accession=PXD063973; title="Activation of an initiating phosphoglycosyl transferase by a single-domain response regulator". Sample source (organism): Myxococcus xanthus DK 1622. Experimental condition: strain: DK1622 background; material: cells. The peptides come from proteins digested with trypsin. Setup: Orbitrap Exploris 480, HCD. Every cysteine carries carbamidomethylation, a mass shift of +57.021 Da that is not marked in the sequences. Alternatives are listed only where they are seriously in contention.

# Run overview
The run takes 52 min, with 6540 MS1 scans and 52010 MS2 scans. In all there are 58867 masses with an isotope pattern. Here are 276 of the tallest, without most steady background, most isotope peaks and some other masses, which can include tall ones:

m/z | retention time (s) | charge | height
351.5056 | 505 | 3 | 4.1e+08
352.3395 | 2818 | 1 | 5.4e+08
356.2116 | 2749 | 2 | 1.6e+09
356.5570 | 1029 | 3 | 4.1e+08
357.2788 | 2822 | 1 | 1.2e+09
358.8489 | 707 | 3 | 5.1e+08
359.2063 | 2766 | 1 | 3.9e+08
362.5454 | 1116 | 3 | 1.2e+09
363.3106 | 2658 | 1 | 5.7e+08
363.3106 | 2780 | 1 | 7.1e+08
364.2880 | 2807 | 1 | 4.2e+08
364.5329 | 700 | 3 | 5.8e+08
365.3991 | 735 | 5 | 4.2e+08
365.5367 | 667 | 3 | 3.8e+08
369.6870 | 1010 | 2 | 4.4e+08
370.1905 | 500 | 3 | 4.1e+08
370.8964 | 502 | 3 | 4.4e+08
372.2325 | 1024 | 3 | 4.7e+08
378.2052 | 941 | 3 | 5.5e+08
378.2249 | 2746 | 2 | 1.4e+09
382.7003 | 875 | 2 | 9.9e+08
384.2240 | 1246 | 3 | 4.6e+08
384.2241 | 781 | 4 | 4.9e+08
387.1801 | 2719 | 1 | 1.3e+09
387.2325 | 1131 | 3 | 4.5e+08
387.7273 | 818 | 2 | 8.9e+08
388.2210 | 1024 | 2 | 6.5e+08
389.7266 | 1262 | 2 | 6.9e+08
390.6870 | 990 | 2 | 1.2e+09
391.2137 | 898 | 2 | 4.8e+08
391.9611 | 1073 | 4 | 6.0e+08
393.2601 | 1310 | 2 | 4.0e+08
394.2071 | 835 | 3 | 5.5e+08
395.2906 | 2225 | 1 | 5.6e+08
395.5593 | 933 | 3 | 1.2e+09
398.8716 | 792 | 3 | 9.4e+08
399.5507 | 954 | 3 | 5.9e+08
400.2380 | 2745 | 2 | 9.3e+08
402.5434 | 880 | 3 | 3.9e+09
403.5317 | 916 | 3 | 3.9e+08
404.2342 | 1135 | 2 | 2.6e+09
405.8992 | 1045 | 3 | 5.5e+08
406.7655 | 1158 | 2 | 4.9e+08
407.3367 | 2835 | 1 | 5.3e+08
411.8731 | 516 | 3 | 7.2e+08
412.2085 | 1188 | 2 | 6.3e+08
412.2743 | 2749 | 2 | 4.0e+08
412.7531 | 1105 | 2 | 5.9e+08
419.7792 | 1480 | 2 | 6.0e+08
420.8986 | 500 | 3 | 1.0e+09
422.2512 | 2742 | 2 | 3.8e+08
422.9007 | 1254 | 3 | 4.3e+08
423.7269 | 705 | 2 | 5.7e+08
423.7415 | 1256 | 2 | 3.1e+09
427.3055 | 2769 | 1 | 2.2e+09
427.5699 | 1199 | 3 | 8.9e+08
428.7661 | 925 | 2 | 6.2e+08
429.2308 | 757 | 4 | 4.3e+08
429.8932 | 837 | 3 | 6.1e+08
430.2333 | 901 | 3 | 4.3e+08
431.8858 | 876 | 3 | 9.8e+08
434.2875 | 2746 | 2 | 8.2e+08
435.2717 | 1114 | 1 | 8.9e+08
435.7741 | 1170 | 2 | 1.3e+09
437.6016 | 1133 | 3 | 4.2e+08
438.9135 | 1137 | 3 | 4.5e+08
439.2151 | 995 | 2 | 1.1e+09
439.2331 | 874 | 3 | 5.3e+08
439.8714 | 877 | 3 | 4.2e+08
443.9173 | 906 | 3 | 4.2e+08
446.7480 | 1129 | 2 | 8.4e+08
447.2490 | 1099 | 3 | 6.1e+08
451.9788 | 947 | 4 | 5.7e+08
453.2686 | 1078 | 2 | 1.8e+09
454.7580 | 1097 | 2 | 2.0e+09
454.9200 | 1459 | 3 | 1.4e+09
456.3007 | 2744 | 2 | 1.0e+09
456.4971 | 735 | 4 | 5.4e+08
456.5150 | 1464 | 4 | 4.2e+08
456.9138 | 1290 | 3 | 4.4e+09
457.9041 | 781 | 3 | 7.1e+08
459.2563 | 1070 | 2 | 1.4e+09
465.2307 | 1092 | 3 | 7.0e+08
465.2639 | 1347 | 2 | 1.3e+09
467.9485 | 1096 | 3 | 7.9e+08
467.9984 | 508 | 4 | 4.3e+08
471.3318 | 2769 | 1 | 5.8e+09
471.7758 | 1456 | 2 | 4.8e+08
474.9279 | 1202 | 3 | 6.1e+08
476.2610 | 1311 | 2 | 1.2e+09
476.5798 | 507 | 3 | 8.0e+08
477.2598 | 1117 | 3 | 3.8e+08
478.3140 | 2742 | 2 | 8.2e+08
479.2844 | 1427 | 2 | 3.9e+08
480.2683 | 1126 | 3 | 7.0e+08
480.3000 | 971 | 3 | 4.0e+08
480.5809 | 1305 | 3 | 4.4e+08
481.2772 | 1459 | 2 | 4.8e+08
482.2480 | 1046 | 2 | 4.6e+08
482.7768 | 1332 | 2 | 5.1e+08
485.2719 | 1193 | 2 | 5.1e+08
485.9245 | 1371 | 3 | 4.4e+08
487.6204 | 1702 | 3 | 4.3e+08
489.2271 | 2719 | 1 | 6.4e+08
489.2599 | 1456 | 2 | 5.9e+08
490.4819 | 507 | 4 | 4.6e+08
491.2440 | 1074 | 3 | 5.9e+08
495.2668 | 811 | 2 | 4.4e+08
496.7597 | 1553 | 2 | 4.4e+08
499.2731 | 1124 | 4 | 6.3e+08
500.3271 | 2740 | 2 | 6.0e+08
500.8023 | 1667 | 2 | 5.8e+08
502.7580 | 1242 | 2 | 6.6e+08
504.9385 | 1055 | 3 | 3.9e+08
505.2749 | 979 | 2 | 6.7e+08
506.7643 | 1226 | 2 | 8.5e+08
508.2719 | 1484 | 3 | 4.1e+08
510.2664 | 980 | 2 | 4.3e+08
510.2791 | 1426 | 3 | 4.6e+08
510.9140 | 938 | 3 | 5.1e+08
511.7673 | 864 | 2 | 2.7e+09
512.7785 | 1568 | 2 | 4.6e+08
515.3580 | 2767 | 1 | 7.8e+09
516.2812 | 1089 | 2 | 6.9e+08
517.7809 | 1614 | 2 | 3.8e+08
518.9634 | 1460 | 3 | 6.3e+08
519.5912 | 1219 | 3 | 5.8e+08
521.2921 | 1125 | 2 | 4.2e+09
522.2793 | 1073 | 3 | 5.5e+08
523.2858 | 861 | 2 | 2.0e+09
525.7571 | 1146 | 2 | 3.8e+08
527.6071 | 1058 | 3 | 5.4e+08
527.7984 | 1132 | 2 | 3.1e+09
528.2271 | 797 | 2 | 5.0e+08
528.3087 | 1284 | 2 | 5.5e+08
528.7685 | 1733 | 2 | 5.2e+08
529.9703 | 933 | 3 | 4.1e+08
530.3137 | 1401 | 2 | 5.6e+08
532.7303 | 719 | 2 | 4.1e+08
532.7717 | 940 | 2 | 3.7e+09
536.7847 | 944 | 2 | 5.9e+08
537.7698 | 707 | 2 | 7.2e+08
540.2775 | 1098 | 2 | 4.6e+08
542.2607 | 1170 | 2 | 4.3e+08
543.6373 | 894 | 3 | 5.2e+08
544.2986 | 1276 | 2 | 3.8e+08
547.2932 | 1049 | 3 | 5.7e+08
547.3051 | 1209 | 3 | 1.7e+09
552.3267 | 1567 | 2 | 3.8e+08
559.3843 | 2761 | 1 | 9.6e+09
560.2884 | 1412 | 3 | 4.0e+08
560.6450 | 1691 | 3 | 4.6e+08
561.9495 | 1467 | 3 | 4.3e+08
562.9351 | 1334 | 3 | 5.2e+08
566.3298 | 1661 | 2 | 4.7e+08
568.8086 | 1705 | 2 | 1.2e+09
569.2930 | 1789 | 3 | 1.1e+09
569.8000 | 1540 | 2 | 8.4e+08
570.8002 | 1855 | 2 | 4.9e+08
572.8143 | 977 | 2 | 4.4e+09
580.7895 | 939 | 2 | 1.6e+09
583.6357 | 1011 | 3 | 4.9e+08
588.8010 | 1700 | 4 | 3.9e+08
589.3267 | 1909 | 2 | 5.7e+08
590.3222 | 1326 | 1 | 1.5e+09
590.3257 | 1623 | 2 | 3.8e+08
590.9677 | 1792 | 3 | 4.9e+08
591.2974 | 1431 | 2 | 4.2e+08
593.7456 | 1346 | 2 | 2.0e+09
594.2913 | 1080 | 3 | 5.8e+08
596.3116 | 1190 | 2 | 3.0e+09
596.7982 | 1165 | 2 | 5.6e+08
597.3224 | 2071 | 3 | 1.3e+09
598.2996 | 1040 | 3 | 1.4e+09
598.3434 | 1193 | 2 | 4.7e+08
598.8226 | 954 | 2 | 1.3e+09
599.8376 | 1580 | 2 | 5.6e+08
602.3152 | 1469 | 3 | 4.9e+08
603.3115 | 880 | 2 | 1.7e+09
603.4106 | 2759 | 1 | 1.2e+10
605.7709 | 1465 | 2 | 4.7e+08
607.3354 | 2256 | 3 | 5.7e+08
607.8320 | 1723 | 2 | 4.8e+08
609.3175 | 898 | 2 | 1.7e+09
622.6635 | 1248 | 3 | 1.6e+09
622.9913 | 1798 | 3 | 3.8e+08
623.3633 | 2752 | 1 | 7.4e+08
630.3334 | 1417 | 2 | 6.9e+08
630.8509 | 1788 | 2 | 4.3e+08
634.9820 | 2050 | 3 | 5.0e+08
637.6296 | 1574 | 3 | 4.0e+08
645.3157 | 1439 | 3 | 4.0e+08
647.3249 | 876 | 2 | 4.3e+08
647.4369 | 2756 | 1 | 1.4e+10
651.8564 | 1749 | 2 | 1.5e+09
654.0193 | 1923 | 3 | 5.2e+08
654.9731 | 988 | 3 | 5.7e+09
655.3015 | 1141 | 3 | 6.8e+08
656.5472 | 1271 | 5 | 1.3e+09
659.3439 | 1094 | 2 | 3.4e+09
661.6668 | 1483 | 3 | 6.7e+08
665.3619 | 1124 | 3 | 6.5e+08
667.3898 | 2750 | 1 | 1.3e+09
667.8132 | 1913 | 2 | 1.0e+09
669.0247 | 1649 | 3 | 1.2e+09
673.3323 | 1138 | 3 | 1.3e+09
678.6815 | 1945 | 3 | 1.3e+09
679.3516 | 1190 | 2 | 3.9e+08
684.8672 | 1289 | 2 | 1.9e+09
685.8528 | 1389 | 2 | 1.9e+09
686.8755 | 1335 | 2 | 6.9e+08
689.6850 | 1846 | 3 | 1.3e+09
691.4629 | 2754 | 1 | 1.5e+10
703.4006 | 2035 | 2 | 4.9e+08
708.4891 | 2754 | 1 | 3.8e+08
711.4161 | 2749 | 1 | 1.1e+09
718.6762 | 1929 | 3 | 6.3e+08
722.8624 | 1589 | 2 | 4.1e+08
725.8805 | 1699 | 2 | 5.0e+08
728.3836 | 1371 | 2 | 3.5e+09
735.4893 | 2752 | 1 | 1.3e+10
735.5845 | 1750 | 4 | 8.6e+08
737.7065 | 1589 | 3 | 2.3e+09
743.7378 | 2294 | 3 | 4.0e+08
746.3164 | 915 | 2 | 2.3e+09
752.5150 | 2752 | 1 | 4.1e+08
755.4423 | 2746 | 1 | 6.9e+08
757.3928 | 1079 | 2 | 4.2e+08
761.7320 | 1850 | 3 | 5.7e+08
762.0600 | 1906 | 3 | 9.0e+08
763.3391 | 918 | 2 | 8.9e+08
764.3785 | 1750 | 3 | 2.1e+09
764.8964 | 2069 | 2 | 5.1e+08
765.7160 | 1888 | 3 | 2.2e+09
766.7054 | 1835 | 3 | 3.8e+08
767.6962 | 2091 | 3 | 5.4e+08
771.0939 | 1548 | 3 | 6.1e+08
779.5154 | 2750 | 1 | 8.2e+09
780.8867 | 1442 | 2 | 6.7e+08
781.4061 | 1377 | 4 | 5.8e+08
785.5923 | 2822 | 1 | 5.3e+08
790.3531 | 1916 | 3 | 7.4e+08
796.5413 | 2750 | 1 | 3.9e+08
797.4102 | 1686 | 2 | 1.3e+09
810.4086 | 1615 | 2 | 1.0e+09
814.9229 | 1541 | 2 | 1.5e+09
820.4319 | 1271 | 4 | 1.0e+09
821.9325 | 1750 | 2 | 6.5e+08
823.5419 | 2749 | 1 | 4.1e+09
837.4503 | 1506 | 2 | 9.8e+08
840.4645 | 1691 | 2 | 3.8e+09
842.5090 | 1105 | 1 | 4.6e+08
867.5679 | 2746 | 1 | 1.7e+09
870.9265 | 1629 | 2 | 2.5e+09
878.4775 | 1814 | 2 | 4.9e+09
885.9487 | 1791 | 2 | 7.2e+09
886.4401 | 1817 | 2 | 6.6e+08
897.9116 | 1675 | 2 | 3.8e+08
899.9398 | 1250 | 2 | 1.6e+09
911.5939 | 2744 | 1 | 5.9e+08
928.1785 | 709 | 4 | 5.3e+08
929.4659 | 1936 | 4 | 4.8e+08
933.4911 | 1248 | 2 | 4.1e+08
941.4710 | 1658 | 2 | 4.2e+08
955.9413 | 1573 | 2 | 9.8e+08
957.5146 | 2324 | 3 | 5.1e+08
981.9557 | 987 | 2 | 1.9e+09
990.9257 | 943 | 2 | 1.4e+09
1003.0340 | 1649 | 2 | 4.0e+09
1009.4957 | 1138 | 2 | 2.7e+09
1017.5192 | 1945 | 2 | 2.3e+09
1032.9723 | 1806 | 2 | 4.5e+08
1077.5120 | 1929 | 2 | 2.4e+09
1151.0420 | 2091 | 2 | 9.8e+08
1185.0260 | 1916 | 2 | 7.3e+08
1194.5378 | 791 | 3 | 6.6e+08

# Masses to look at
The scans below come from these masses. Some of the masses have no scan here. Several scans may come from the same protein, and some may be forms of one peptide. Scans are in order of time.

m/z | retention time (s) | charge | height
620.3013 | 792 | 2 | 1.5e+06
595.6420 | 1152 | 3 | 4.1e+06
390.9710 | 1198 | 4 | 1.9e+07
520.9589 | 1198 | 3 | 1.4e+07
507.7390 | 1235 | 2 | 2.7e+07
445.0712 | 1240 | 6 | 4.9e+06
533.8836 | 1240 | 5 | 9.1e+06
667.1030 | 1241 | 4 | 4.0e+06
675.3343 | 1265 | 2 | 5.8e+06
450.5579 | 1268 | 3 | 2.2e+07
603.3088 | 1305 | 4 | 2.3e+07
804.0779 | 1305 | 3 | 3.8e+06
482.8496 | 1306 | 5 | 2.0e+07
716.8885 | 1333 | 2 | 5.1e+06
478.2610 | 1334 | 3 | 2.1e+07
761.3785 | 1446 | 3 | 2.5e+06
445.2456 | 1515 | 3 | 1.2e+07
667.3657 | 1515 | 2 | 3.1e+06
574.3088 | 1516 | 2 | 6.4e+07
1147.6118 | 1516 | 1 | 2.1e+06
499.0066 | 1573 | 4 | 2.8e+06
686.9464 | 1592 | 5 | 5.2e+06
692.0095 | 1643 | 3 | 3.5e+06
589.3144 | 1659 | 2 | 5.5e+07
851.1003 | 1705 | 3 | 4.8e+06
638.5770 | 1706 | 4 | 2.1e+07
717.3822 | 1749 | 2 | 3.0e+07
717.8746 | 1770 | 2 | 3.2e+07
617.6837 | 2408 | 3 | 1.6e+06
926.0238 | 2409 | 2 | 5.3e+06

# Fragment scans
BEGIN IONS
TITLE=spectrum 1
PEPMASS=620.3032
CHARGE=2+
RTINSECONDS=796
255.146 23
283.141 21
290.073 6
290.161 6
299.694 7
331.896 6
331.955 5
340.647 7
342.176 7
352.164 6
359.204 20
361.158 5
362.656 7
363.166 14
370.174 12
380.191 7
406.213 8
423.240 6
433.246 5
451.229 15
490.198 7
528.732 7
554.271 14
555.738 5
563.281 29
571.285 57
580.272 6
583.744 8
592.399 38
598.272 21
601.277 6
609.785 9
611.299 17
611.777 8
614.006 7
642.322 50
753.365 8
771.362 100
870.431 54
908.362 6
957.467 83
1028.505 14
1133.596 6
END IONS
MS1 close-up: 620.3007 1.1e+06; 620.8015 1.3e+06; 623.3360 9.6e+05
Proposed sequence: GGPASVEAPDSPR
Match confidence: very high
From: GMP synthase [glutamine-hydrolyzing] (guaA, Q1D5W6)
Ion assignments: 255.146: y2-NH3, 283.141: b4, 342.176: y3-NH3, 352.164: b5-H2O, 359.204: y3, 370.174: b5, 451.229: b6-H2O, 554.271: y11-H2O++, 563.281: y11++, 571.285: y5, 580.272: b7-H2O, 611.299: prec-H2O++, 642.322: y6, 771.362: y7, 870.431: y8, 957.467: y9, 1028.505: y10

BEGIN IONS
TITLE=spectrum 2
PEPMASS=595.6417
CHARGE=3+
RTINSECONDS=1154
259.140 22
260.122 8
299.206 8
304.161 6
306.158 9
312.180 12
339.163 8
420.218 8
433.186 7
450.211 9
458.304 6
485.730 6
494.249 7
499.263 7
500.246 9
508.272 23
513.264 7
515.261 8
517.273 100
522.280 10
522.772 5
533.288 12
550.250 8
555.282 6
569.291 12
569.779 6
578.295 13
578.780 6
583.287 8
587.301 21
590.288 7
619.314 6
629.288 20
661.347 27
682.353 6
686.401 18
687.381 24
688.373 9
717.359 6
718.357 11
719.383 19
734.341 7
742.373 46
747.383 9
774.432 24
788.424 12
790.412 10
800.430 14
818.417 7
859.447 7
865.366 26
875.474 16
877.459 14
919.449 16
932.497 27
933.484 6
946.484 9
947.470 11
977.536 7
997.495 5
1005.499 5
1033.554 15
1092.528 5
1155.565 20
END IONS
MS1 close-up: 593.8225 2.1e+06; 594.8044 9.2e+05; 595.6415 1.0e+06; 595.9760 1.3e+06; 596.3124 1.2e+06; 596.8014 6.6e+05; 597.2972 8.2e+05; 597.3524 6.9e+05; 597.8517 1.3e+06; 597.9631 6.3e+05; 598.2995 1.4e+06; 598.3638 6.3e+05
Proposed sequence: SAHREFGNAEVEVLAR
Match confidence: high
From: GMP synthase [glutamine-hydrolyzing] (guaA, Q1D5W6)
Ion assignments: 450.211: b8++, 458.304: y4, 485.730: b9++, 550.250: b10++
Likely also present: SATGTLQQVMR/2 at m/z 596.31, with 260.122: b3, 306.158: y2, 533.288: y4, 661.347: y5, 774.432: y6, 875.474: y7, 932.497: y8

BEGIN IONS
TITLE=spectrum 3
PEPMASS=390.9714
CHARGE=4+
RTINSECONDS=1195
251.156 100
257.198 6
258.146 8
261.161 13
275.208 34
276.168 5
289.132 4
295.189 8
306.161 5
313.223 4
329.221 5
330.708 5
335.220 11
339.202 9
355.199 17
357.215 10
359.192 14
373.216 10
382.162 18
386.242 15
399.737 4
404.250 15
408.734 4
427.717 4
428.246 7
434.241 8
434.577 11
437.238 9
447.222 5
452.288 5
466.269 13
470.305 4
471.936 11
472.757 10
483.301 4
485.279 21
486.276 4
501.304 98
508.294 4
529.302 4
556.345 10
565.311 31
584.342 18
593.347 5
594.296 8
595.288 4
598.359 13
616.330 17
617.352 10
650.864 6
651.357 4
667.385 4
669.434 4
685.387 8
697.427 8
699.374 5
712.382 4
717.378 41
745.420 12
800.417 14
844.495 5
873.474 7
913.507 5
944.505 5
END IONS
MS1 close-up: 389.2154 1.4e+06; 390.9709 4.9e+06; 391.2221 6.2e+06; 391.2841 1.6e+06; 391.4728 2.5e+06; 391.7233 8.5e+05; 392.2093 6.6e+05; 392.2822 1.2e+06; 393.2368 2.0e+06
Proposed sequence: FLDKLAGVTDPEKK
Match confidence: very high
From: GMP synthase [glutamine-hydrolyzing] (guaA, Q1D5W6)
Ion assignments: 251.156: y4++, 257.198: y2-H2O, 258.146: internal-EK, 261.161: b2, 275.208: y2, 313.223: internal-KLA, 355.199: internal-PEK, 357.215: internal-LDK, 359.192: y6++, 373.216: b7++, 386.242: y3-H2O, 404.250: y3, 434.241: y12+++, 434.577: y12+++ isotope, 437.238: y8++, 471.936: y13+++, 472.757: y9++, 486.276: b4-H2O, 501.304: y4, 529.302: y10++, 584.342: y11-H2O++, 593.347: y11++, 616.330: y5, 650.864: y12++, 699.374: y6-H2O, 717.378: y6, 745.420: b7, 844.495: b8, 873.474: y8, 944.505: y9

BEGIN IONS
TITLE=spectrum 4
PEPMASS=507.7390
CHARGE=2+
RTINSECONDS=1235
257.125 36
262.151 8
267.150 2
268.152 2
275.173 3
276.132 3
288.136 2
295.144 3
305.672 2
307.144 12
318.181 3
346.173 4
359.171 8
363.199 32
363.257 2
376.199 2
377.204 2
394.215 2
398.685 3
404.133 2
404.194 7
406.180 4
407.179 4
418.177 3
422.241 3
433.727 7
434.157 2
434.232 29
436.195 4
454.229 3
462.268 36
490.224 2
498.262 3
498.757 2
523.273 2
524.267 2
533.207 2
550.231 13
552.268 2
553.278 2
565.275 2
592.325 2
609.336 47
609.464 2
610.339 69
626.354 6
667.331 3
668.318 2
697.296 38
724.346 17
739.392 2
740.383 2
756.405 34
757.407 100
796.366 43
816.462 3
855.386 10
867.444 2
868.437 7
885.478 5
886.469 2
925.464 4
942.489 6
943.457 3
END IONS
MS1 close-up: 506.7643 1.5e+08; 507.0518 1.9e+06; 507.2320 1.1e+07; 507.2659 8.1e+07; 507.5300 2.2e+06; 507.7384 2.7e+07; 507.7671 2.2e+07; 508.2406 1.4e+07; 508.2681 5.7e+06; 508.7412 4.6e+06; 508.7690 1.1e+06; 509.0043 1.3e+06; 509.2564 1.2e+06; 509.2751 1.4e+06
Proposed sequence: AFVFNECK
Match confidence: high
From: GMP synthase [glutamine-hydrolyzing] (guaA, Q1D5W6)
Ion assignments: 307.144: y2, 318.181: b3, 398.685: y6++, 418.177: y3-H2O, 533.207: y4-NH3, 550.231: y4, 697.296: y5, 796.366: y6
Likely also present: AGQFFVTSR/2 at m/z 506.76, with 257.125: b3, 262.151: y2, 363.199: y3, 404.194: b4, 462.268: y4, 609.336: y5, 756.405: y6

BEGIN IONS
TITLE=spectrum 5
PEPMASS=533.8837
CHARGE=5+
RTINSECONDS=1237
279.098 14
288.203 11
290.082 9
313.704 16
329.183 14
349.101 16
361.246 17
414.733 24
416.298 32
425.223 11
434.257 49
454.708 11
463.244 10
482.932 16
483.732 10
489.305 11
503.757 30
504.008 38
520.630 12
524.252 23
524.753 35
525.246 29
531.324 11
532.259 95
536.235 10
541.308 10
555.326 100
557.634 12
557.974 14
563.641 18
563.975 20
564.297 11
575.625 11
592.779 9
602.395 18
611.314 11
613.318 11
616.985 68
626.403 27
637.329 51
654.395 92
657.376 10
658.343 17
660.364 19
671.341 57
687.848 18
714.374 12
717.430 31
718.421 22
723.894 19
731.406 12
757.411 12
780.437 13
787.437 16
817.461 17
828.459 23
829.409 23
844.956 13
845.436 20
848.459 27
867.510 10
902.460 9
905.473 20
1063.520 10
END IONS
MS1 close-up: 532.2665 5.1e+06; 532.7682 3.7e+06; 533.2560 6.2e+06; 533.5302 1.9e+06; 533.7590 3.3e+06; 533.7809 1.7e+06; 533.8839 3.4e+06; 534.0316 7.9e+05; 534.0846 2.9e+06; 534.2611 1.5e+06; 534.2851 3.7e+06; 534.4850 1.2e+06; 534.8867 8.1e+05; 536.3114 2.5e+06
Proposed sequence: VRELGVYCEIHRPDLPAEDIRK
Match confidence: very high
From: GMP synthase [glutamine-hydrolyzing] (guaA, Q1D5W6)
Ion assignments: 414.733: y7++, 416.298: y3, 482.932: y12+++, 520.630: y13+++, 531.324: y4, 555.326: b5, 563.641: y14+++, 563.975: y14+++ isotope, 575.625: b14+++, 613.318: b15+++, 616.985: y15+++, 626.403: a6, 654.395: b6, 660.364: y5, 671.341: y16+++, 714.374: y6-NH3, 723.894: y12++, 731.406: y6, 780.437: y13++, 817.461: b7, 828.459: y7, 844.956: y14++
Likely also present: CGMDLQTLK/2 at m/z 533.26, with 349.101: b3, 361.246: y3, 489.305: y4, 848.459: y7, 905.473: y8

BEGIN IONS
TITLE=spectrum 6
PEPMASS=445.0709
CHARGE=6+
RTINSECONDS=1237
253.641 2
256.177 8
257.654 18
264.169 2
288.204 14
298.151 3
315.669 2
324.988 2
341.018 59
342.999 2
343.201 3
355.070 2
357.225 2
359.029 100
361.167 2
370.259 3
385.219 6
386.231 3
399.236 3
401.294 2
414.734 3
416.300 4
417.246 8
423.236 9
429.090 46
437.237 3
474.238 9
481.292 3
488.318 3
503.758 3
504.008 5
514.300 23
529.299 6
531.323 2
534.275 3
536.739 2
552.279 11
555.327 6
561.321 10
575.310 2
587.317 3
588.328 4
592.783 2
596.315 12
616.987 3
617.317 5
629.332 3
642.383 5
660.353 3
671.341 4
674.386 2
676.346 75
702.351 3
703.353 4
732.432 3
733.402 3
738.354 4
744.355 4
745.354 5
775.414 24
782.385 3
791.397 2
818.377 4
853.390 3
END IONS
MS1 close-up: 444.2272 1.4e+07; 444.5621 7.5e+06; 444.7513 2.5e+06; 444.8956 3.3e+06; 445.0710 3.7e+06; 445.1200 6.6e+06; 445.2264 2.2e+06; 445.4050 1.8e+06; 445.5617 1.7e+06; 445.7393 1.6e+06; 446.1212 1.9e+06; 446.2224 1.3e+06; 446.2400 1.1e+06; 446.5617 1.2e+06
The same neutral mass as scan 5, in a different charge state and at about the same time. The peaks in common include that scan's b5, y3, y4, y7++, y15+++ and y16+++.
Proposed sequence: VRELGVYCEIHRPDLPAEDIRK
Match confidence: high
From: GMP synthase [glutamine-hydrolyzing] (guaA, Q1D5W6)
Ion assignments: 256.177: b2, 257.654: y4-NH3++, 357.225: a3, 385.219: b3, 414.734: y7++, 416.300: y3, 514.300: y4-NH3, 531.323: y4, 555.327: b5, 616.987: y15+++, 617.317: y15+++ isotope, 671.341: y16+++

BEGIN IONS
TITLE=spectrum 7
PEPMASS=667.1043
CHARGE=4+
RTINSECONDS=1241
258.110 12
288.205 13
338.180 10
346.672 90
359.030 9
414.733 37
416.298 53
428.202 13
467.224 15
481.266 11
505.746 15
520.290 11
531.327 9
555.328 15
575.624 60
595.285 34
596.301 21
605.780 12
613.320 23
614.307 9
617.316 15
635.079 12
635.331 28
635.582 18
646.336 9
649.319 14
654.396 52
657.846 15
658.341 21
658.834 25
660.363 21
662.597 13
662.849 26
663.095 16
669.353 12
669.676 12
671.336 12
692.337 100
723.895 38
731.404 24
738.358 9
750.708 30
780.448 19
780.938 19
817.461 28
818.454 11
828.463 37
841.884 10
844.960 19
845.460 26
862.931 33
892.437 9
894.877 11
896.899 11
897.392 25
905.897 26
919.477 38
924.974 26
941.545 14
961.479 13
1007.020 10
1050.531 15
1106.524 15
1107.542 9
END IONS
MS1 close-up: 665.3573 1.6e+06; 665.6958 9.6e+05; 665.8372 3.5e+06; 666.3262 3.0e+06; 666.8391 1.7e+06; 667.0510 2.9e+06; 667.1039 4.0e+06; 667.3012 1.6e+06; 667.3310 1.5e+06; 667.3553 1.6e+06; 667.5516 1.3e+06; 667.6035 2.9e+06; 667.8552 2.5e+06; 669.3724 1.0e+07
The same neutral mass as scan 5, in a different charge state and at about the same time. Shared peaks include that scan's y5, y6, y7, y7++, y12++, y13++, y14++ and y16+++.
Proposed sequence: VRELGVYCEIHRPDLPAEDIRK
Match confidence: very high
From: GMP synthase [glutamine-hydrolyzing] (guaA, Q1D5W6)
Ion assignments: 414.733: y7++, 416.298: y3, 531.327: y4, 555.328: b5, 575.624: b14+++, 613.320: b15+++, 654.396: b6, 660.363: y5, 662.597: prec-H2O++++, 662.849: prec-NH3++++, 663.095: prec-NH3++++ isotope, 669.353: b17+++, 671.336: y16+++, 723.895: y12++, 731.404: y6, 750.708: b19+++, 780.448: y13++, 817.461: b7, 828.463: y7, 844.960: y14++, 845.460: y14++ isotope, 862.931: b14++, 919.477: b15++, 924.974: y15++, 941.545: y8, 1106.524: b9

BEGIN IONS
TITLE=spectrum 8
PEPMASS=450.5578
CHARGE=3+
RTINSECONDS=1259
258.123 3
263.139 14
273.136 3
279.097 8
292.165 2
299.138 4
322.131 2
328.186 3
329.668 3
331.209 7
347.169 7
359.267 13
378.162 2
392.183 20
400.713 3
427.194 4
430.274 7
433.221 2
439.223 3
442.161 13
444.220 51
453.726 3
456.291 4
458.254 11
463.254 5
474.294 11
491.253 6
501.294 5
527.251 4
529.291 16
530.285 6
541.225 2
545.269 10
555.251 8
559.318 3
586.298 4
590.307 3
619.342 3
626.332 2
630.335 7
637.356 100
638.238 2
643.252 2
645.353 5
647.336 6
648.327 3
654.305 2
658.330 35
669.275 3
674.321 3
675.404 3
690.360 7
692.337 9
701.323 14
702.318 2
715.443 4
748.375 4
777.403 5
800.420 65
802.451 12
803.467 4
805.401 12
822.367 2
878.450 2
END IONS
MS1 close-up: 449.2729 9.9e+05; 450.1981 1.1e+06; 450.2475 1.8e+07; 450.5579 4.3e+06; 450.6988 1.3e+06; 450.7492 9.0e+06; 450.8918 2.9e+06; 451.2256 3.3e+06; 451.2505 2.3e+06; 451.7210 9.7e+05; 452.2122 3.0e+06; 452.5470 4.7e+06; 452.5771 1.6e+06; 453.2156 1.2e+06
Proposed sequence: RGPFAEFTPGDR
Match confidence: very high
From: GMP synthase [glutamine-hydrolyzing] (guaA, Q1D5W6)
Ion assignments: 273.136: y5++, 329.668: b6++, 347.169: y3, 427.194: y4-NH3, 444.220: y4, 453.726: b8++, 458.254: b4, 501.294: a5, 527.251: y5-H2O, 529.291: b5, 545.269: y5, 630.335: a6, 658.330: b6, 674.321: y6-H2O, 692.337: y6, 777.403: a7, 805.401: b7
Likely also present: VYYDLVK/2 at m/z 450.25, with 263.139: b2, 359.267: y3, 474.294: y4, 637.356: y5, 800.420: y6

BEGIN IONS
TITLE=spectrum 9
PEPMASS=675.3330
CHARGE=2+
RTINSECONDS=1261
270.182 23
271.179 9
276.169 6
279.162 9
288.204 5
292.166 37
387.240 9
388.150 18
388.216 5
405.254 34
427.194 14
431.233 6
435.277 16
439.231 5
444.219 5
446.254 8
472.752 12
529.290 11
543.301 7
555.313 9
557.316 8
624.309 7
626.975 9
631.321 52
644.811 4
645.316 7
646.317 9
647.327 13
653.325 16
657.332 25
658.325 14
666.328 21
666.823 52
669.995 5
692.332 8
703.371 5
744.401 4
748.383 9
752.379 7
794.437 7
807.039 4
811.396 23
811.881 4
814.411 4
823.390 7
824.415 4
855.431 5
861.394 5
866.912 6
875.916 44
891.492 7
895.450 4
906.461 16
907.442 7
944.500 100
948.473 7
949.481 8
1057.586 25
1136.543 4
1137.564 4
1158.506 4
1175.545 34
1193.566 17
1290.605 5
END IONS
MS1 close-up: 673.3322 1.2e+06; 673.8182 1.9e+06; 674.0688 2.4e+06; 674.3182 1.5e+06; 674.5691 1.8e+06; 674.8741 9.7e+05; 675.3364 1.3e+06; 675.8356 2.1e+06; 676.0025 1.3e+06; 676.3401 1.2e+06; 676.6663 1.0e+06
The same neutral mass as scan 8, at another charge and at about the same time. Shared peaks include scan 8's b5, b6, y4 and y6.
Proposed sequence: RGPFAEFTPGDR
Match confidence: very high
From: GMP synthase [glutamine-hydrolyzing] (guaA, Q1D5W6)
Ion assignments: 427.194: y4-NH3, 444.219: y4, 529.290: b5, 658.325: b6, 666.328: prec-H2O++, 666.823: prec-NH3++, 692.332: y6, 906.461: b8, 1136.543: y10, 1158.506: b11-NH3, 1175.545: b11, 1193.566: y11
Likely also present: YKLPVTGCVVGR/2 at m/z 674.87, with 292.166: b2, 647.327: y6, 748.383: y7, 944.500: y9, 1057.586: y10

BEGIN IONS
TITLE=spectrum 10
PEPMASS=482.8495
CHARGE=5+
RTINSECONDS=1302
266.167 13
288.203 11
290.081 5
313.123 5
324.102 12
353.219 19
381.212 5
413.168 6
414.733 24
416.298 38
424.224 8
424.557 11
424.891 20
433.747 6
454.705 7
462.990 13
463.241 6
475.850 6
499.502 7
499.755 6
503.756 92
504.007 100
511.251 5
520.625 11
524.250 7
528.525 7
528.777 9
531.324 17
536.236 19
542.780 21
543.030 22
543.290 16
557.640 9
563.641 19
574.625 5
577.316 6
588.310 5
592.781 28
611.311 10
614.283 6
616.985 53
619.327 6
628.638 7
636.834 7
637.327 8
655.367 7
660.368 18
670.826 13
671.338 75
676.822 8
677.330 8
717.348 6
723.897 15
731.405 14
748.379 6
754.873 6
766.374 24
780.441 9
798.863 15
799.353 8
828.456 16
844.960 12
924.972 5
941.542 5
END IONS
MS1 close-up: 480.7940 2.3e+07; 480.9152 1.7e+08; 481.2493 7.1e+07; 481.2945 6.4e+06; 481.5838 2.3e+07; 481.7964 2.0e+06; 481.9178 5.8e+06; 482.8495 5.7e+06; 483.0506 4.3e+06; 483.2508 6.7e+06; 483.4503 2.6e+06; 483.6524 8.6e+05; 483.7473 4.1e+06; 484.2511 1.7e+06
Against scan 6, this peptide measures about 255.17 Da lighter. Shared peaks include that scan's y3, y4, y7++, y15+++ and y16+++.
Proposed sequence: ELGVYCEIHRPDLPAEDIRK
Match confidence: very high
From: GMP synthase [glutamine-hydrolyzing] (guaA, Q1D5W6)
Ion assignments: 266.167: y4++, 381.212: b4-H2O, 413.168: internal-PAED, 414.733: y7++, 416.298: y3, 520.625: y13+++, 531.324: y4, 563.641: y14+++, 577.316: y10++, 616.985: y15+++, 655.367: y11++, 660.368: y5, 671.338: y16+++, 723.897: y12++, 731.405: y6, 780.441: y13++, 828.456: y7, 844.960: y14++, 924.972: y15++, 941.542: y8

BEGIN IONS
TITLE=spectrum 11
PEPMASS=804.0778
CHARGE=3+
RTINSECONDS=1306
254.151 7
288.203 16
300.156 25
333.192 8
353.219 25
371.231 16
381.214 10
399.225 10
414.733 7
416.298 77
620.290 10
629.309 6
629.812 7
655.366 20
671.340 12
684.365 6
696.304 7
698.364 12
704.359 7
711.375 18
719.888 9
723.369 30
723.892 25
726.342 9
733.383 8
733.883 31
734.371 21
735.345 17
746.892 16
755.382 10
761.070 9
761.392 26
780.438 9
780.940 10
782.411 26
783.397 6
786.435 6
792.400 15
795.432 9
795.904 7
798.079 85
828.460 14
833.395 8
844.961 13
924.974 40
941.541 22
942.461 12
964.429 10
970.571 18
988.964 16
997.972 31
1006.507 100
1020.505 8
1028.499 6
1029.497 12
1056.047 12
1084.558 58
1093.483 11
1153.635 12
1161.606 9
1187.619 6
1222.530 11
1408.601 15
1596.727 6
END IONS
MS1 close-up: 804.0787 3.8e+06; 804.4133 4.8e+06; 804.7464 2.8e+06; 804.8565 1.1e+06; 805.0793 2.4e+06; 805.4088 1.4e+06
The same neutral mass as scan 10, at another charge and at about the same time. Recurring here: scan 10's y7, y7++, y8, y11++, y12++, y13++, y14++ and y15++.
Proposed sequence: ELGVYCEIHRPDLPAEDIRK
Match confidence: very high
From: GMP synthase [glutamine-hydrolyzing] (guaA, Q1D5W6)
Ion assignments: 300.156: b3, 371.231: a4, 381.214: b4-H2O, 399.225: b4, 414.733: y7++, 416.298: y3, 629.309: b10++, 629.812: b10++ isotope, 655.366: y11++, 704.359: y17+++, 723.369: y18+++, 723.892: y12++, 726.342: b12-H2O++, 735.345: b12++, 780.438: y13++, 780.940: y13++ isotope, 798.079: prec-H2O+++, 828.460: y7, 844.961: y14++, 924.974: y15++, 941.541: y8, 988.964: b17-H2O++, 997.972: b17++, 1006.507: y16++, 1056.047: y17++, 1084.558: y18++, 1153.635: y10

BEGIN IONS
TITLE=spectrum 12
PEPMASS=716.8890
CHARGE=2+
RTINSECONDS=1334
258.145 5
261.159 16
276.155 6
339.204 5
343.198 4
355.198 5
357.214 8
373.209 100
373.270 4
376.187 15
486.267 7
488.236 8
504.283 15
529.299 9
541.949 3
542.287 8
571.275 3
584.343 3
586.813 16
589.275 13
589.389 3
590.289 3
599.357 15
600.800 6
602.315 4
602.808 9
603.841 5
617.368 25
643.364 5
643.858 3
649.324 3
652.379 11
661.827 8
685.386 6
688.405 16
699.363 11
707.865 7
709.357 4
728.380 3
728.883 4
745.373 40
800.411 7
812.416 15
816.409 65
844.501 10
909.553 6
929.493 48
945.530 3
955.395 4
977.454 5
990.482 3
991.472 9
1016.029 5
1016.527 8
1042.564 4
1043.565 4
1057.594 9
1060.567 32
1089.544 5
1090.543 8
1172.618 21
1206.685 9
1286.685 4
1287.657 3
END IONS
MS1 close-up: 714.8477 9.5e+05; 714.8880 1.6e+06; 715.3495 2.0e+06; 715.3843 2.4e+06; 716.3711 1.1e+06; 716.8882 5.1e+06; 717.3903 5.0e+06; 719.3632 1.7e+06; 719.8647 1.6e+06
Relative to scan 3, the neutral mass is about 128.09 Da lighter. The peaks in common include scan 3's b2 and b8. Shifted by that mass: scan 3's y3 to 276.155 (y2 here), y4 to 373.209 (y3 here), y5 to 488.236 (y4 here), y6 to 589.275 (y5 here), y8 to 745.373 (y7 here).
Proposed sequence: FLDKLAGVTDPEK
Match confidence: very high
From: GMP synthase [glutamine-hydrolyzing] (guaA, Q1D5W6)
Ion assignments: 258.145: y2-H2O, 261.159: b2, 276.155: y2, 355.198: y3-H2O, 357.214: internal-LDK, 373.209: y3, 376.187: b3, 486.267: b4-H2O, 488.236: y4, 504.283: b4, 529.299: y10++, 571.275: y5-H2O, 586.813: y11++, 589.275: y5, 599.357: b5-H2O, 617.368: b5, 643.364: y12++, 688.405: b6, 745.373: y7, 816.409: y8, 844.501: b8, 929.493: y9, 945.530: b9, 1042.564: b10-H2O, 1043.565: b10-H2O isotope, 1057.594: y10, 1060.567: b10, 1172.618: y11

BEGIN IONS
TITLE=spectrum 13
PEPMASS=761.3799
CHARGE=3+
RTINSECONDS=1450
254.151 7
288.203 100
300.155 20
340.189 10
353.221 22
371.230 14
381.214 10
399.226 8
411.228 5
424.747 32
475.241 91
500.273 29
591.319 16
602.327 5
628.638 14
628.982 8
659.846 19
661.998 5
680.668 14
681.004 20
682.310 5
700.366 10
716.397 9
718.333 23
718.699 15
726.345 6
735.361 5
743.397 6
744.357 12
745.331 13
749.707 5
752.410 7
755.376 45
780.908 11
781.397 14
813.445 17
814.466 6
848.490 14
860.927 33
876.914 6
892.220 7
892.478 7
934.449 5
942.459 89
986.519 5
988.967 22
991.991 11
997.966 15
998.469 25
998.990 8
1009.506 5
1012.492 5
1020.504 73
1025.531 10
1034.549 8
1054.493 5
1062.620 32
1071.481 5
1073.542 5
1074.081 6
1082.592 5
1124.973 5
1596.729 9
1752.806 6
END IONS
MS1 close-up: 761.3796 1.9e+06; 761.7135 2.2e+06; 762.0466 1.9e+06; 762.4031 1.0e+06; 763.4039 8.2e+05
Relative to scan 10, the neutral mass is about 128.09 Da lighter. Shifted by that mass, divided by the ion's charge: that scan's y3 to 288.203 (y2 here), y7 to 700.366 (y6 here), y8 to 813.445 (y7 here), y11++ to 591.319 (y10++ here), y12++ to 659.846 (y11++ here).
Proposed sequence: ELGVYCEIHRPDLPAEDIR
Match confidence: very high
From: GMP synthase [glutamine-hydrolyzing] (guaA, Q1D5W6)
Ion assignments: 288.203: y2, 300.155: b3, 371.230: a4, 381.214: b4-H2O, 399.226: b4, 411.228: internal-LPAE, 591.319: y10++, 659.846: y11++, 680.668: y17+++, 681.004: y17+++ isotope, 700.366: y6, 716.397: y12++, 726.345: b12-H2O++, 755.376: prec-H2O+++, 780.908: y13++, 813.445: y7, 860.927: y14++, 942.459: y15++, 988.967: b17-H2O++, 991.991: y16++, 997.966: b17++, 998.469: b17++ isotope, 1020.504: y17++, 1025.531: y9, 1054.493: b18++

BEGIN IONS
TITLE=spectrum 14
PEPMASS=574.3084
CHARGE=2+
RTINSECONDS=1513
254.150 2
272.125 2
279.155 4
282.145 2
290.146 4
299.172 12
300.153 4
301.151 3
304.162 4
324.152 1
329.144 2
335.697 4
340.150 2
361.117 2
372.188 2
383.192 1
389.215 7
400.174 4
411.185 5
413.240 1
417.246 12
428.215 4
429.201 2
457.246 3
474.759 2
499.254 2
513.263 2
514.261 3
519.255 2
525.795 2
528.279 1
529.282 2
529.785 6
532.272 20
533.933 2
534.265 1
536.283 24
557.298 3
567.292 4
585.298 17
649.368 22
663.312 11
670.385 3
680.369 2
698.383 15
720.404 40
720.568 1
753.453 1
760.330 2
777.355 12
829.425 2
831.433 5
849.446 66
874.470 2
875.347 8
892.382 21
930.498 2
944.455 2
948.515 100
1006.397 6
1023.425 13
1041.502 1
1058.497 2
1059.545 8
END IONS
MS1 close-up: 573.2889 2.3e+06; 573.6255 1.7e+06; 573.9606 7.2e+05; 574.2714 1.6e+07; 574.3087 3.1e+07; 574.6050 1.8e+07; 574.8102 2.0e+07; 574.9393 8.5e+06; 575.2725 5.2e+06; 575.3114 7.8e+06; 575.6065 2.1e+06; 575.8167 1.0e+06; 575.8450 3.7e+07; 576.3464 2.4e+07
Proposed sequence: AQVEALFVDR
Match confidence: very high
From: GMP synthase [glutamine-hydrolyzing] (guaA, Q1D5W6)
Ion assignments: 282.145: b3-NH3, 290.146: y2, 299.172: b3, 300.153: internal-VEA, 372.188: y3-NH3, 389.215: y3, 411.185: b4-NH3, 413.240: internal-VEAL, 428.215: b4, 474.759: y8++, 499.254: b5, 519.255: y4-NH3, 529.785: y9-H2O++, 536.283: y4, 649.368: y5, 720.404: y6, 831.433: y7-H2O, 849.446: y7, 930.498: y8-H2O, 948.515: y8, 1059.545: y9-NH3
Likely also present: GKDGVGAIMDNMDLER/3 at m/z 574.27, with 301.151: b3, 304.162: y2, 417.246: y3, 514.261: b6, 532.272: y4, 585.298: b7, 663.312: y5, 698.383: b8, 777.355: y6, 829.425: b9, 892.382: y7, 944.455: b10, 1023.425: y8, 1058.497: b11

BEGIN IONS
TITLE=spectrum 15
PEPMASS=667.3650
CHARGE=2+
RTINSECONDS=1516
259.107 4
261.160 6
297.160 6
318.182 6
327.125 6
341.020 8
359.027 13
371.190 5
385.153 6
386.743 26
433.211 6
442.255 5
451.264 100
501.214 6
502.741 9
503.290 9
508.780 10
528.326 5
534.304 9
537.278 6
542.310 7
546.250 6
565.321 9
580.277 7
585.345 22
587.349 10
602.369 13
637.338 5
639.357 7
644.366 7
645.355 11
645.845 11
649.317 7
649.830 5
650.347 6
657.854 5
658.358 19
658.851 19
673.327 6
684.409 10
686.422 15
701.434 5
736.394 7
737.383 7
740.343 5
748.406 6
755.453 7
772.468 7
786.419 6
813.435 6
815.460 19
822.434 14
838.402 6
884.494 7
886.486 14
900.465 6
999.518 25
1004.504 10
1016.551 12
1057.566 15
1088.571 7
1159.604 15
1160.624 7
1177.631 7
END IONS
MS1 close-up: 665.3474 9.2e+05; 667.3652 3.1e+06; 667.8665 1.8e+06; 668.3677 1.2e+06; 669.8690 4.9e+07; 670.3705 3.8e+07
Proposed sequence: GFIDEAVGTIRR
Match confidence: very high
From: GMP synthase [glutamine-hydrolyzing] (guaA, Q1D5W6)
Ion assignments: 261.160: internal-FI, 318.182: b3, 386.743: y7++, 433.211: b4, 442.255: y8-H2O++, 451.264: y8++, 508.780: y9++, 528.326: y4-NH3, 565.321: y10++, 585.345: y5-NH3, 602.369: y5, 658.358: prec-H2O++, 658.851: prec-NH3++, 684.409: y6-NH3, 701.434: y6, 755.453: y7-NH3, 772.468: y7, 884.494: y8-NH3, 999.518: y9-NH3, 1016.551: y9, 1159.604: b11

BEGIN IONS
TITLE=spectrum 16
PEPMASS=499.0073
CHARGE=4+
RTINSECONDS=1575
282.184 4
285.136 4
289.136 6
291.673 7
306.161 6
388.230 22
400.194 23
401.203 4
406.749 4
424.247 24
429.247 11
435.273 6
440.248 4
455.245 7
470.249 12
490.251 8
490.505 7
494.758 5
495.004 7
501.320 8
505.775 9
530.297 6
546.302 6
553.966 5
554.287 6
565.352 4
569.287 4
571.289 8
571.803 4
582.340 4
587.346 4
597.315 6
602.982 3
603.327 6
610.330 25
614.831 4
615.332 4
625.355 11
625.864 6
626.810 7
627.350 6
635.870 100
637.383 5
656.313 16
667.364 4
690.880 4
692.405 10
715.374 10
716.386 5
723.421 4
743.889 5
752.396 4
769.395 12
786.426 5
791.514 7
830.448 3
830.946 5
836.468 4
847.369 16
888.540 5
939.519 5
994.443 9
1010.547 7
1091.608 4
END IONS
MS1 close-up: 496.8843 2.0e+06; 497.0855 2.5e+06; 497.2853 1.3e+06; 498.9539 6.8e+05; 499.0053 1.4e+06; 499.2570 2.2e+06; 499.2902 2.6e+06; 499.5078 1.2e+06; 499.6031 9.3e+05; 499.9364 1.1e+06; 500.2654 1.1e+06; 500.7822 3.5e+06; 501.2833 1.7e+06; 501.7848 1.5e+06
Proposed sequence: WFGVQFHPEVVHTPQGK
Match confidence: very high
From: GMP synthase [glutamine-hydrolyzing] (guaA, Q1D5W6)
Ion assignments: 306.161: a2, 424.247: y8-H2O++, 429.247: y4, 490.251: b4, 494.758: prec-NH3++++, 495.004: prec-NH3++++ isotope, 530.297: y5, 546.302: y10++, 553.966: y15+++, 597.315: b15+++, 602.982: y16+++, 614.831: y11++, 615.332: y11++ isotope, 667.364: y6, 743.889: y13-NH3++, 752.396: y13++, 830.448: y15++, 830.946: y15++ isotope, 1091.608: y10

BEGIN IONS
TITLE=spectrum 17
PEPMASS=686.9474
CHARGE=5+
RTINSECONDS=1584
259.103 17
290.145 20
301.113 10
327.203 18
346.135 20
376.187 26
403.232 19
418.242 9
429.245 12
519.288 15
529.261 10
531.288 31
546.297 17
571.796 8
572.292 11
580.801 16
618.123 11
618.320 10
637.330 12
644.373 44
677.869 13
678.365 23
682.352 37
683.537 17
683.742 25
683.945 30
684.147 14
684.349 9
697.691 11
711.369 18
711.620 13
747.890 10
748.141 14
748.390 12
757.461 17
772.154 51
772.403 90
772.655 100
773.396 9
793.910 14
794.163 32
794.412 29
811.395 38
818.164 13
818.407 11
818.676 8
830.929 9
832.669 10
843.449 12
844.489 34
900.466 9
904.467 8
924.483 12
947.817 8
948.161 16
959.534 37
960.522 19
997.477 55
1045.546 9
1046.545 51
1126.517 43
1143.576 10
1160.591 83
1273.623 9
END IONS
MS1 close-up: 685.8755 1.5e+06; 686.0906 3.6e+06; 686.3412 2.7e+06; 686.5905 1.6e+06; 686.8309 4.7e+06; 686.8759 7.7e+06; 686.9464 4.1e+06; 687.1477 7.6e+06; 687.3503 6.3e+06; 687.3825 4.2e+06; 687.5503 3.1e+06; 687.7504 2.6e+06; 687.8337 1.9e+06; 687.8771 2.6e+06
Proposed sequence: SGNSPFAATAHATKPWFGVQFHPEVVHTPQGK
Match confidence: low
From: GMP synthase [glutamine-hydrolyzing] (guaA, Q1D5W6), if the peptide is right
Ion assignments: 259.103: b3, 346.135: b4, 429.245: y4, 546.297: y10++, 683.537: prec-NH3^5, 683.742: prec-NH3^5 isotope, 683.945: prec-NH3^5 2nd isotope, 684.147: prec-NH3^5 3rd isotope, 900.466: y24+++, 947.817: y26+++
Likely also present: VLNSDSILQIDR/2 at m/z 686.88, with 290.145: y2, 327.203: b3, 403.232: y3, 529.261: b5, 531.288: y4, 644.373: y5, 757.461: y6, 844.489: y7, 1046.545: y9, 1160.591: y10

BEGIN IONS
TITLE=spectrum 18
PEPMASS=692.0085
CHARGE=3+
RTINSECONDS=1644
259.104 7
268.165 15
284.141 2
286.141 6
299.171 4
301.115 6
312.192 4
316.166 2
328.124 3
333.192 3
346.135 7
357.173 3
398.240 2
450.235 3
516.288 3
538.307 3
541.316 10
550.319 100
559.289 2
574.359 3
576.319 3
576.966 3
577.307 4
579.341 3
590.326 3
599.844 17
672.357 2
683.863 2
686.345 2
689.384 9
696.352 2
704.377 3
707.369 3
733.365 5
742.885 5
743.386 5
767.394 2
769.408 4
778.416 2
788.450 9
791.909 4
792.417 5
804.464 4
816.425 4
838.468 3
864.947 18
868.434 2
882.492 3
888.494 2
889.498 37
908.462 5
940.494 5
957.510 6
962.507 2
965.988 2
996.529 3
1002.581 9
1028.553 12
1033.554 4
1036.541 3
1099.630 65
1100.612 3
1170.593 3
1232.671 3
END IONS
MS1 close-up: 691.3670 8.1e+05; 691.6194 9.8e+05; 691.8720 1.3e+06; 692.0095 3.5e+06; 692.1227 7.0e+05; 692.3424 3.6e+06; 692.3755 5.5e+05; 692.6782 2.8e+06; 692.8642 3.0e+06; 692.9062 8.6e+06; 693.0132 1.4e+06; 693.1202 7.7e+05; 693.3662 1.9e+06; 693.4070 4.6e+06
Proposed sequence: SGNSPFAATAHATKPWFGVQ
Match confidence: very high
From: GMP synthase [glutamine-hydrolyzing] (guaA, Q1D5W6)
Ion assignments: 259.104: b3, 286.141: y3-NH3, 328.124: b4-H2O, 346.135: b4, 450.235: y4, 707.369: y13++, 733.365: y6, 742.885: y14++, 743.386: y14++ isotope, 816.425: y15++, 864.947: y16++, 908.462: y17++, 962.507: y8, 1033.554: y9, 1170.593: y10

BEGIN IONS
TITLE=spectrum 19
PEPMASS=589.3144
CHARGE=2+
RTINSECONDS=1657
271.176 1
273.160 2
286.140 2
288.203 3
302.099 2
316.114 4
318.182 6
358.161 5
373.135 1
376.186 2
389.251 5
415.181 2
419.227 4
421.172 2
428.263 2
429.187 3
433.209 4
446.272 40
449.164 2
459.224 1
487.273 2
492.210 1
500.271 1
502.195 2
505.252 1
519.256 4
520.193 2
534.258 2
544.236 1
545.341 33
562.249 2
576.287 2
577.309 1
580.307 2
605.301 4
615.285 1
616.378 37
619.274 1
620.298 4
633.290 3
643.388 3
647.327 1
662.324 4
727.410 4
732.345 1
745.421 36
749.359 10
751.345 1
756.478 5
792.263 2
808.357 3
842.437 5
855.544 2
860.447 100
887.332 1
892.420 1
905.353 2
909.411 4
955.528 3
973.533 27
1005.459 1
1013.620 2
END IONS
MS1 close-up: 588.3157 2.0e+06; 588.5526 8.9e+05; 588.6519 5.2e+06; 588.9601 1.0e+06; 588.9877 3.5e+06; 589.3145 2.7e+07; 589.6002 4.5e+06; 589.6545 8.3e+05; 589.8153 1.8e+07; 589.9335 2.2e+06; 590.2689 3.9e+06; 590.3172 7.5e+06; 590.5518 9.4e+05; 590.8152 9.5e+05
Against scan 15, the neutral mass is about 156.10 Da lighter. Shared peaks include scan 15's b3 and b4. Moved by the same mass, divided by the ion's charge: scan 15's y5 to 446.272 (y4 here), y6 to 545.341 (y5 here), y7 to 616.378 (y6 here), y9 to 860.447 (y8 here), y10++ to 487.273 (y9++ here).
Proposed sequence: GFIDEAVGTIR
Match confidence: very high
From: GMP synthase [glutamine-hydrolyzing] (guaA, Q1D5W6)
Ion assignments: 271.176: y2-NH3, 288.203: y2, 316.114: internal-DEA, 318.182: b3, 358.161: internal-IDE, 376.186: internal-FID, 389.251: y3, 415.181: internal-DEAV, 428.263: y4-H2O, 433.209: b4, 446.272: y4, 487.273: y9++, 534.258: a5, 544.236: b5-H2O, 545.341: y5, 562.249: b5, 580.307: prec-H2O++, 616.378: y6, 633.290: b6, 727.410: y7-H2O, 745.421: y7, 842.437: y8-H2O, 860.447: y8, 955.528: y9-H2O, 973.533: y9

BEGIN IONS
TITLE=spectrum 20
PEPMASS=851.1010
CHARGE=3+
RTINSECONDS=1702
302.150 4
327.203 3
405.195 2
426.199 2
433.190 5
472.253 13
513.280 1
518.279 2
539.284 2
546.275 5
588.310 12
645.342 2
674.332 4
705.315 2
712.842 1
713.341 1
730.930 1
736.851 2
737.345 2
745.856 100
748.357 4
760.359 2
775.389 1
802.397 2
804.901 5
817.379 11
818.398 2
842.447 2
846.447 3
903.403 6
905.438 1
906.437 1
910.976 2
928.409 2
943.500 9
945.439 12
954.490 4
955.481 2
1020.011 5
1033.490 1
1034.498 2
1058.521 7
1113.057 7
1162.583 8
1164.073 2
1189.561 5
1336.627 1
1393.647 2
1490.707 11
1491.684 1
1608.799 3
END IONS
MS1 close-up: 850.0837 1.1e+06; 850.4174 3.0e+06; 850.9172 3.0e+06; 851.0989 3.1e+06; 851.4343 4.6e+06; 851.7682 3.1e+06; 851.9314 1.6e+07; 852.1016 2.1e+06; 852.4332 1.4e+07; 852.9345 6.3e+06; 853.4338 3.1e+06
Proposed sequence: VQVWMSHGDRVEALPPGFEAIGR
Match confidence: high
From: GMP synthase [glutamine-hydrolyzing] (guaA, Q1D5W6)
Ion assignments: 302.150: internal-PGF, 327.203: b3, 426.199: b7-NH3++, 472.253: y9++, 513.280: b4, 712.842: b12++, 713.341: b6-H2O, 748.357: b13++, 775.389: y21+++, 804.901: b14++, 842.447: y16++, 846.447: y8, 910.976: y17++, 943.500: y9, 954.490: y18++, 1020.011: y19++, 1113.057: y20++, 1162.583: y21++, 1608.799: b14
Likely also present: VIPGFMIQGGDPTGTGR/2 at m/z 851.93, with 588.310: y6, 645.342: b6, 760.359: y8, 817.379: y9, 945.439: y10, 1058.521: y11, 1189.561: y12, 1336.627: y13, 1393.647: y14, 1490.707: y15

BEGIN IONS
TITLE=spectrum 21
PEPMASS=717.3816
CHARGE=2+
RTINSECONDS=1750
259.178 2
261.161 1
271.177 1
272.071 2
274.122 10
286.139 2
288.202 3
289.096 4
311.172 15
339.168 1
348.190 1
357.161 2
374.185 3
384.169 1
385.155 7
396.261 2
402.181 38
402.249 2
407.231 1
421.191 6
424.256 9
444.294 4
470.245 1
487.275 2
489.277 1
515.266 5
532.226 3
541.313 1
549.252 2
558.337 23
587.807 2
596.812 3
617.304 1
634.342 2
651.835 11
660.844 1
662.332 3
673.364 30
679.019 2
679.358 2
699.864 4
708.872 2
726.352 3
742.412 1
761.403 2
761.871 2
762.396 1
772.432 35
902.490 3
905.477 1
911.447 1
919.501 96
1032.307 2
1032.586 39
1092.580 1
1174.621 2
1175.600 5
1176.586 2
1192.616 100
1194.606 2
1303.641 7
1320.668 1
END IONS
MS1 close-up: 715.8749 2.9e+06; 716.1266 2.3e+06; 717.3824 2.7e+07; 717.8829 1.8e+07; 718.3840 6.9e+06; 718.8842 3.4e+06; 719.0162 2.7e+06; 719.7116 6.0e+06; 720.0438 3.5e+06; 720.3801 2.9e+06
Proposed sequence: LQCIFVDNGVLR
Match confidence: very high
From: GMP synthase [glutamine-hydrolyzing] (guaA, Q1D5W6)
Ion assignments: 261.161: internal-IF, 271.177: y2-NH3, 274.122: internal-CI, 288.202: y2, 289.096: internal-QC, 374.185: a3, 384.169: b3-H2O, 385.155: b3-NH3, 402.181: b3, 421.191: internal-CIF, 444.294: y4, 515.266: b4, 541.313: y5-NH3, 549.252: internal-QCIF, 558.337: y5, 587.807: y10-H2O++, 596.812: y10++, 634.342: a5, 651.835: y11-H2O++, 660.844: y11++, 662.332: b5, 673.364: y6, 708.872: prec-NH3++, 761.403: b6, 772.432: y7, 919.501: y8, 1032.586: y9, 1175.600: y10-NH3, 1192.616: y10, 1303.641: y11-NH3, 1320.668: y11

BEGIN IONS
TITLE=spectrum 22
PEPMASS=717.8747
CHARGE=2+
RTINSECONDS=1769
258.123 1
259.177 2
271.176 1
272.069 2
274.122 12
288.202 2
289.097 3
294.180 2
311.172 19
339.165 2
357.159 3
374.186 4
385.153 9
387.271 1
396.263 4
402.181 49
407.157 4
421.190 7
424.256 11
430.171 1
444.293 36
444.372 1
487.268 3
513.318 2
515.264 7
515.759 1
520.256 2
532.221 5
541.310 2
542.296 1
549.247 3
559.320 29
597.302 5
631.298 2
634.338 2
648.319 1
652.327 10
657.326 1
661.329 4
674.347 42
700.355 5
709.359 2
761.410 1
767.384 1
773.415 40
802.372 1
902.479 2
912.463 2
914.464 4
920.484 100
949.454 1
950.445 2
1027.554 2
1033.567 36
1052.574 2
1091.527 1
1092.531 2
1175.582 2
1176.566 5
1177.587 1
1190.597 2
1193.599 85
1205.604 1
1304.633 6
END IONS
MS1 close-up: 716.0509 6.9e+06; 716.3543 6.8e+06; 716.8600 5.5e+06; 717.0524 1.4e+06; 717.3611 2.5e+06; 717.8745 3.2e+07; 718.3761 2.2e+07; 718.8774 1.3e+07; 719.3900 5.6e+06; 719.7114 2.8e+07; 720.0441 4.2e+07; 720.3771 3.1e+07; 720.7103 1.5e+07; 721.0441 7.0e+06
Relative to scan 21, this peptide measures about 0.99 Da heavier. Recurring here: that scan's b3, b4, y2 and y4. Moved by the same mass: scan 21's y5 to 559.320, y6 to 674.347, y7 to 773.415, y8 to 920.484, y9 to 1033.567.
Proposed sequence: LQCIFVDN(deam)GVLR
Match confidence: very high
From: GMP synthase [glutamine-hydrolyzing] (guaA, Q1D5W6)
Ion assignments: 271.176: y2-NH3, 274.122: internal-CI, 288.202: y2, 289.097: internal-QC, 374.186: a3, 385.153: b3-NH3, 387.271: y3, 402.181: b3, 421.190: internal-CIF, 444.293: y4, 487.268: a4, 515.264: b4, 520.256: internal-CIFV, 542.296: y5-NH3, 549.247: internal-QCIF, 559.320: y5, 597.302: y10++, 652.327: y11-H2O++, 657.326: y6-NH3, 661.329: y11++, 674.347: y6, 709.359: prec-NH3++, 773.415: y7, 902.479: y8-H2O, 920.484: y8, 1033.567: y9, 1175.582: y10-H2O, 1176.566: y10-NH3, 1193.599: y10, 1304.633: y11-NH3

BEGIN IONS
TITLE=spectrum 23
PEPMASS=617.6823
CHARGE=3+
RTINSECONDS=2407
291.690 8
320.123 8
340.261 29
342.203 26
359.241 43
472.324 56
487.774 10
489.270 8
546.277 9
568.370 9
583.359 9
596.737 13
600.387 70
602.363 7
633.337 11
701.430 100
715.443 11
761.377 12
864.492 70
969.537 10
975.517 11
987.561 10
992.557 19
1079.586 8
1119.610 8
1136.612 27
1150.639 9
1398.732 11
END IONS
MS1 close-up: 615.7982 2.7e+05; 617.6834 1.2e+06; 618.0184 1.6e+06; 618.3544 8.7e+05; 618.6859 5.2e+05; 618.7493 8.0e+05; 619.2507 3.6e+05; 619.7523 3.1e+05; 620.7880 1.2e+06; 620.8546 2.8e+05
Proposed sequence: ILILDFGSQYTQLIAR
Match confidence: very high
From: GMP synthase [glutamine-hydrolyzing] (guaA, Q1D5W6)
Ion assignments: 320.123: internal-DFG, 340.261: b3, 342.203: internal-ILD, 359.241: y3, 472.324: y4, 487.774: y8-H2O++, 489.270: internal-ILDF, 568.370: b5, 583.359: y5-NH3, 600.387: y5, 633.337: y11-H2O++, 701.430: y6, 715.443: b6, 864.492: y7, 969.537: b9-H2O, 975.517: y8-NH3, 987.561: b9, 992.557: y8, 1079.586: y9, 1136.612: y10

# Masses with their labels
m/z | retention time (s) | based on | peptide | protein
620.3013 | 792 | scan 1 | GGPASVEAPDSPR | guaA
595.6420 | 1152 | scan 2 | SAHREFGNAEVEVLAR | guaA
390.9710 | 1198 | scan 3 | FLDKLAGVTDPEKK | guaA
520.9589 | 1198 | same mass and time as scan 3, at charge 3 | FLDKLAGVTDPEKK | guaA
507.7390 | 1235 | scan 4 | AFVFNECK | guaA
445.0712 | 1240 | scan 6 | VRELGVYCEIHRPDLPAEDIRK | guaA
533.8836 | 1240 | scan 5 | VRELGVYCEIHRPDLPAEDIRK | guaA
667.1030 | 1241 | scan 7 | VRELGVYCEIHRPDLPAEDIRK | guaA
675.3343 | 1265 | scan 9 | RGPFAEFTPGDR | guaA
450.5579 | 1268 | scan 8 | RGPFAEFTPGDR | guaA
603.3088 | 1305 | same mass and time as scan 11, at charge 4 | ELGVYCEIHRPDLPAEDIRK | guaA
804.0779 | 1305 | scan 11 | ELGVYCEIHRPDLPAEDIRK | guaA
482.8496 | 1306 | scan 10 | ELGVYCEIHRPDLPAEDIRK | guaA
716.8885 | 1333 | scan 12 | FLDKLAGVTDPEK | guaA
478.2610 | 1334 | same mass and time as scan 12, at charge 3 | FLDKLAGVTDPEK | guaA
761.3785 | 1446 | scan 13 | ELGVYCEIHRPDLPAEDIR | guaA
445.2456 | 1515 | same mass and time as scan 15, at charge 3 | GFIDEAVGTIRR | guaA
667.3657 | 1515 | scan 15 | GFIDEAVGTIRR | guaA
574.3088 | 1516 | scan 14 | AQVEALFVDR | guaA
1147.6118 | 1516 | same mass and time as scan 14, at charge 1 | AQVEALFVDR | guaA
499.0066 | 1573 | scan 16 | WFGVQFHPEVVHTPQGK | guaA
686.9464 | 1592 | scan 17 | SGNSPFAATAHATKPWFGVQFHPEVVHTPQGK (uncertain) | guaA, if the peptide is right
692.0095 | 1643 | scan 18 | SGNSPFAATAHATKPWFGVQ | guaA
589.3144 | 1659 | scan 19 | GFIDEAVGTIR | guaA
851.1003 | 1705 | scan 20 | VQVWMSHGDRVEALPPGFEAIGR | guaA
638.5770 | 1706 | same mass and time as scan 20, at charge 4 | VQVWMSHGDRVEALPPGFEAIGR | guaA
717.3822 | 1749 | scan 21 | LQCIFVDNGVLR | guaA
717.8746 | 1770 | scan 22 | LQCIFVDN(deam)GVLR | guaA
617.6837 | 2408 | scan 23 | ILILDFGSQYTQLIAR | guaA
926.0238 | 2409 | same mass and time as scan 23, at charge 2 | ILILDFGSQYTQLIAR | guaA

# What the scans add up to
- Scans 1, 2, 3, 4, 5, 6, 7, 8, 9, 10, 11, 12, 13, 14, 15, 16, 18, 19, 20, 21, 22 and 23: 17 peptides of GMP synthase [glutamine-hydrolyzing] (guaA, Q1D5W6). These scans cover residues 8-23, 25-46, 56-68, 101-183, 188-195, 204-215, 248-259, 264-273 and 287-300 of its 517 residues. Scan 17 may belong here too.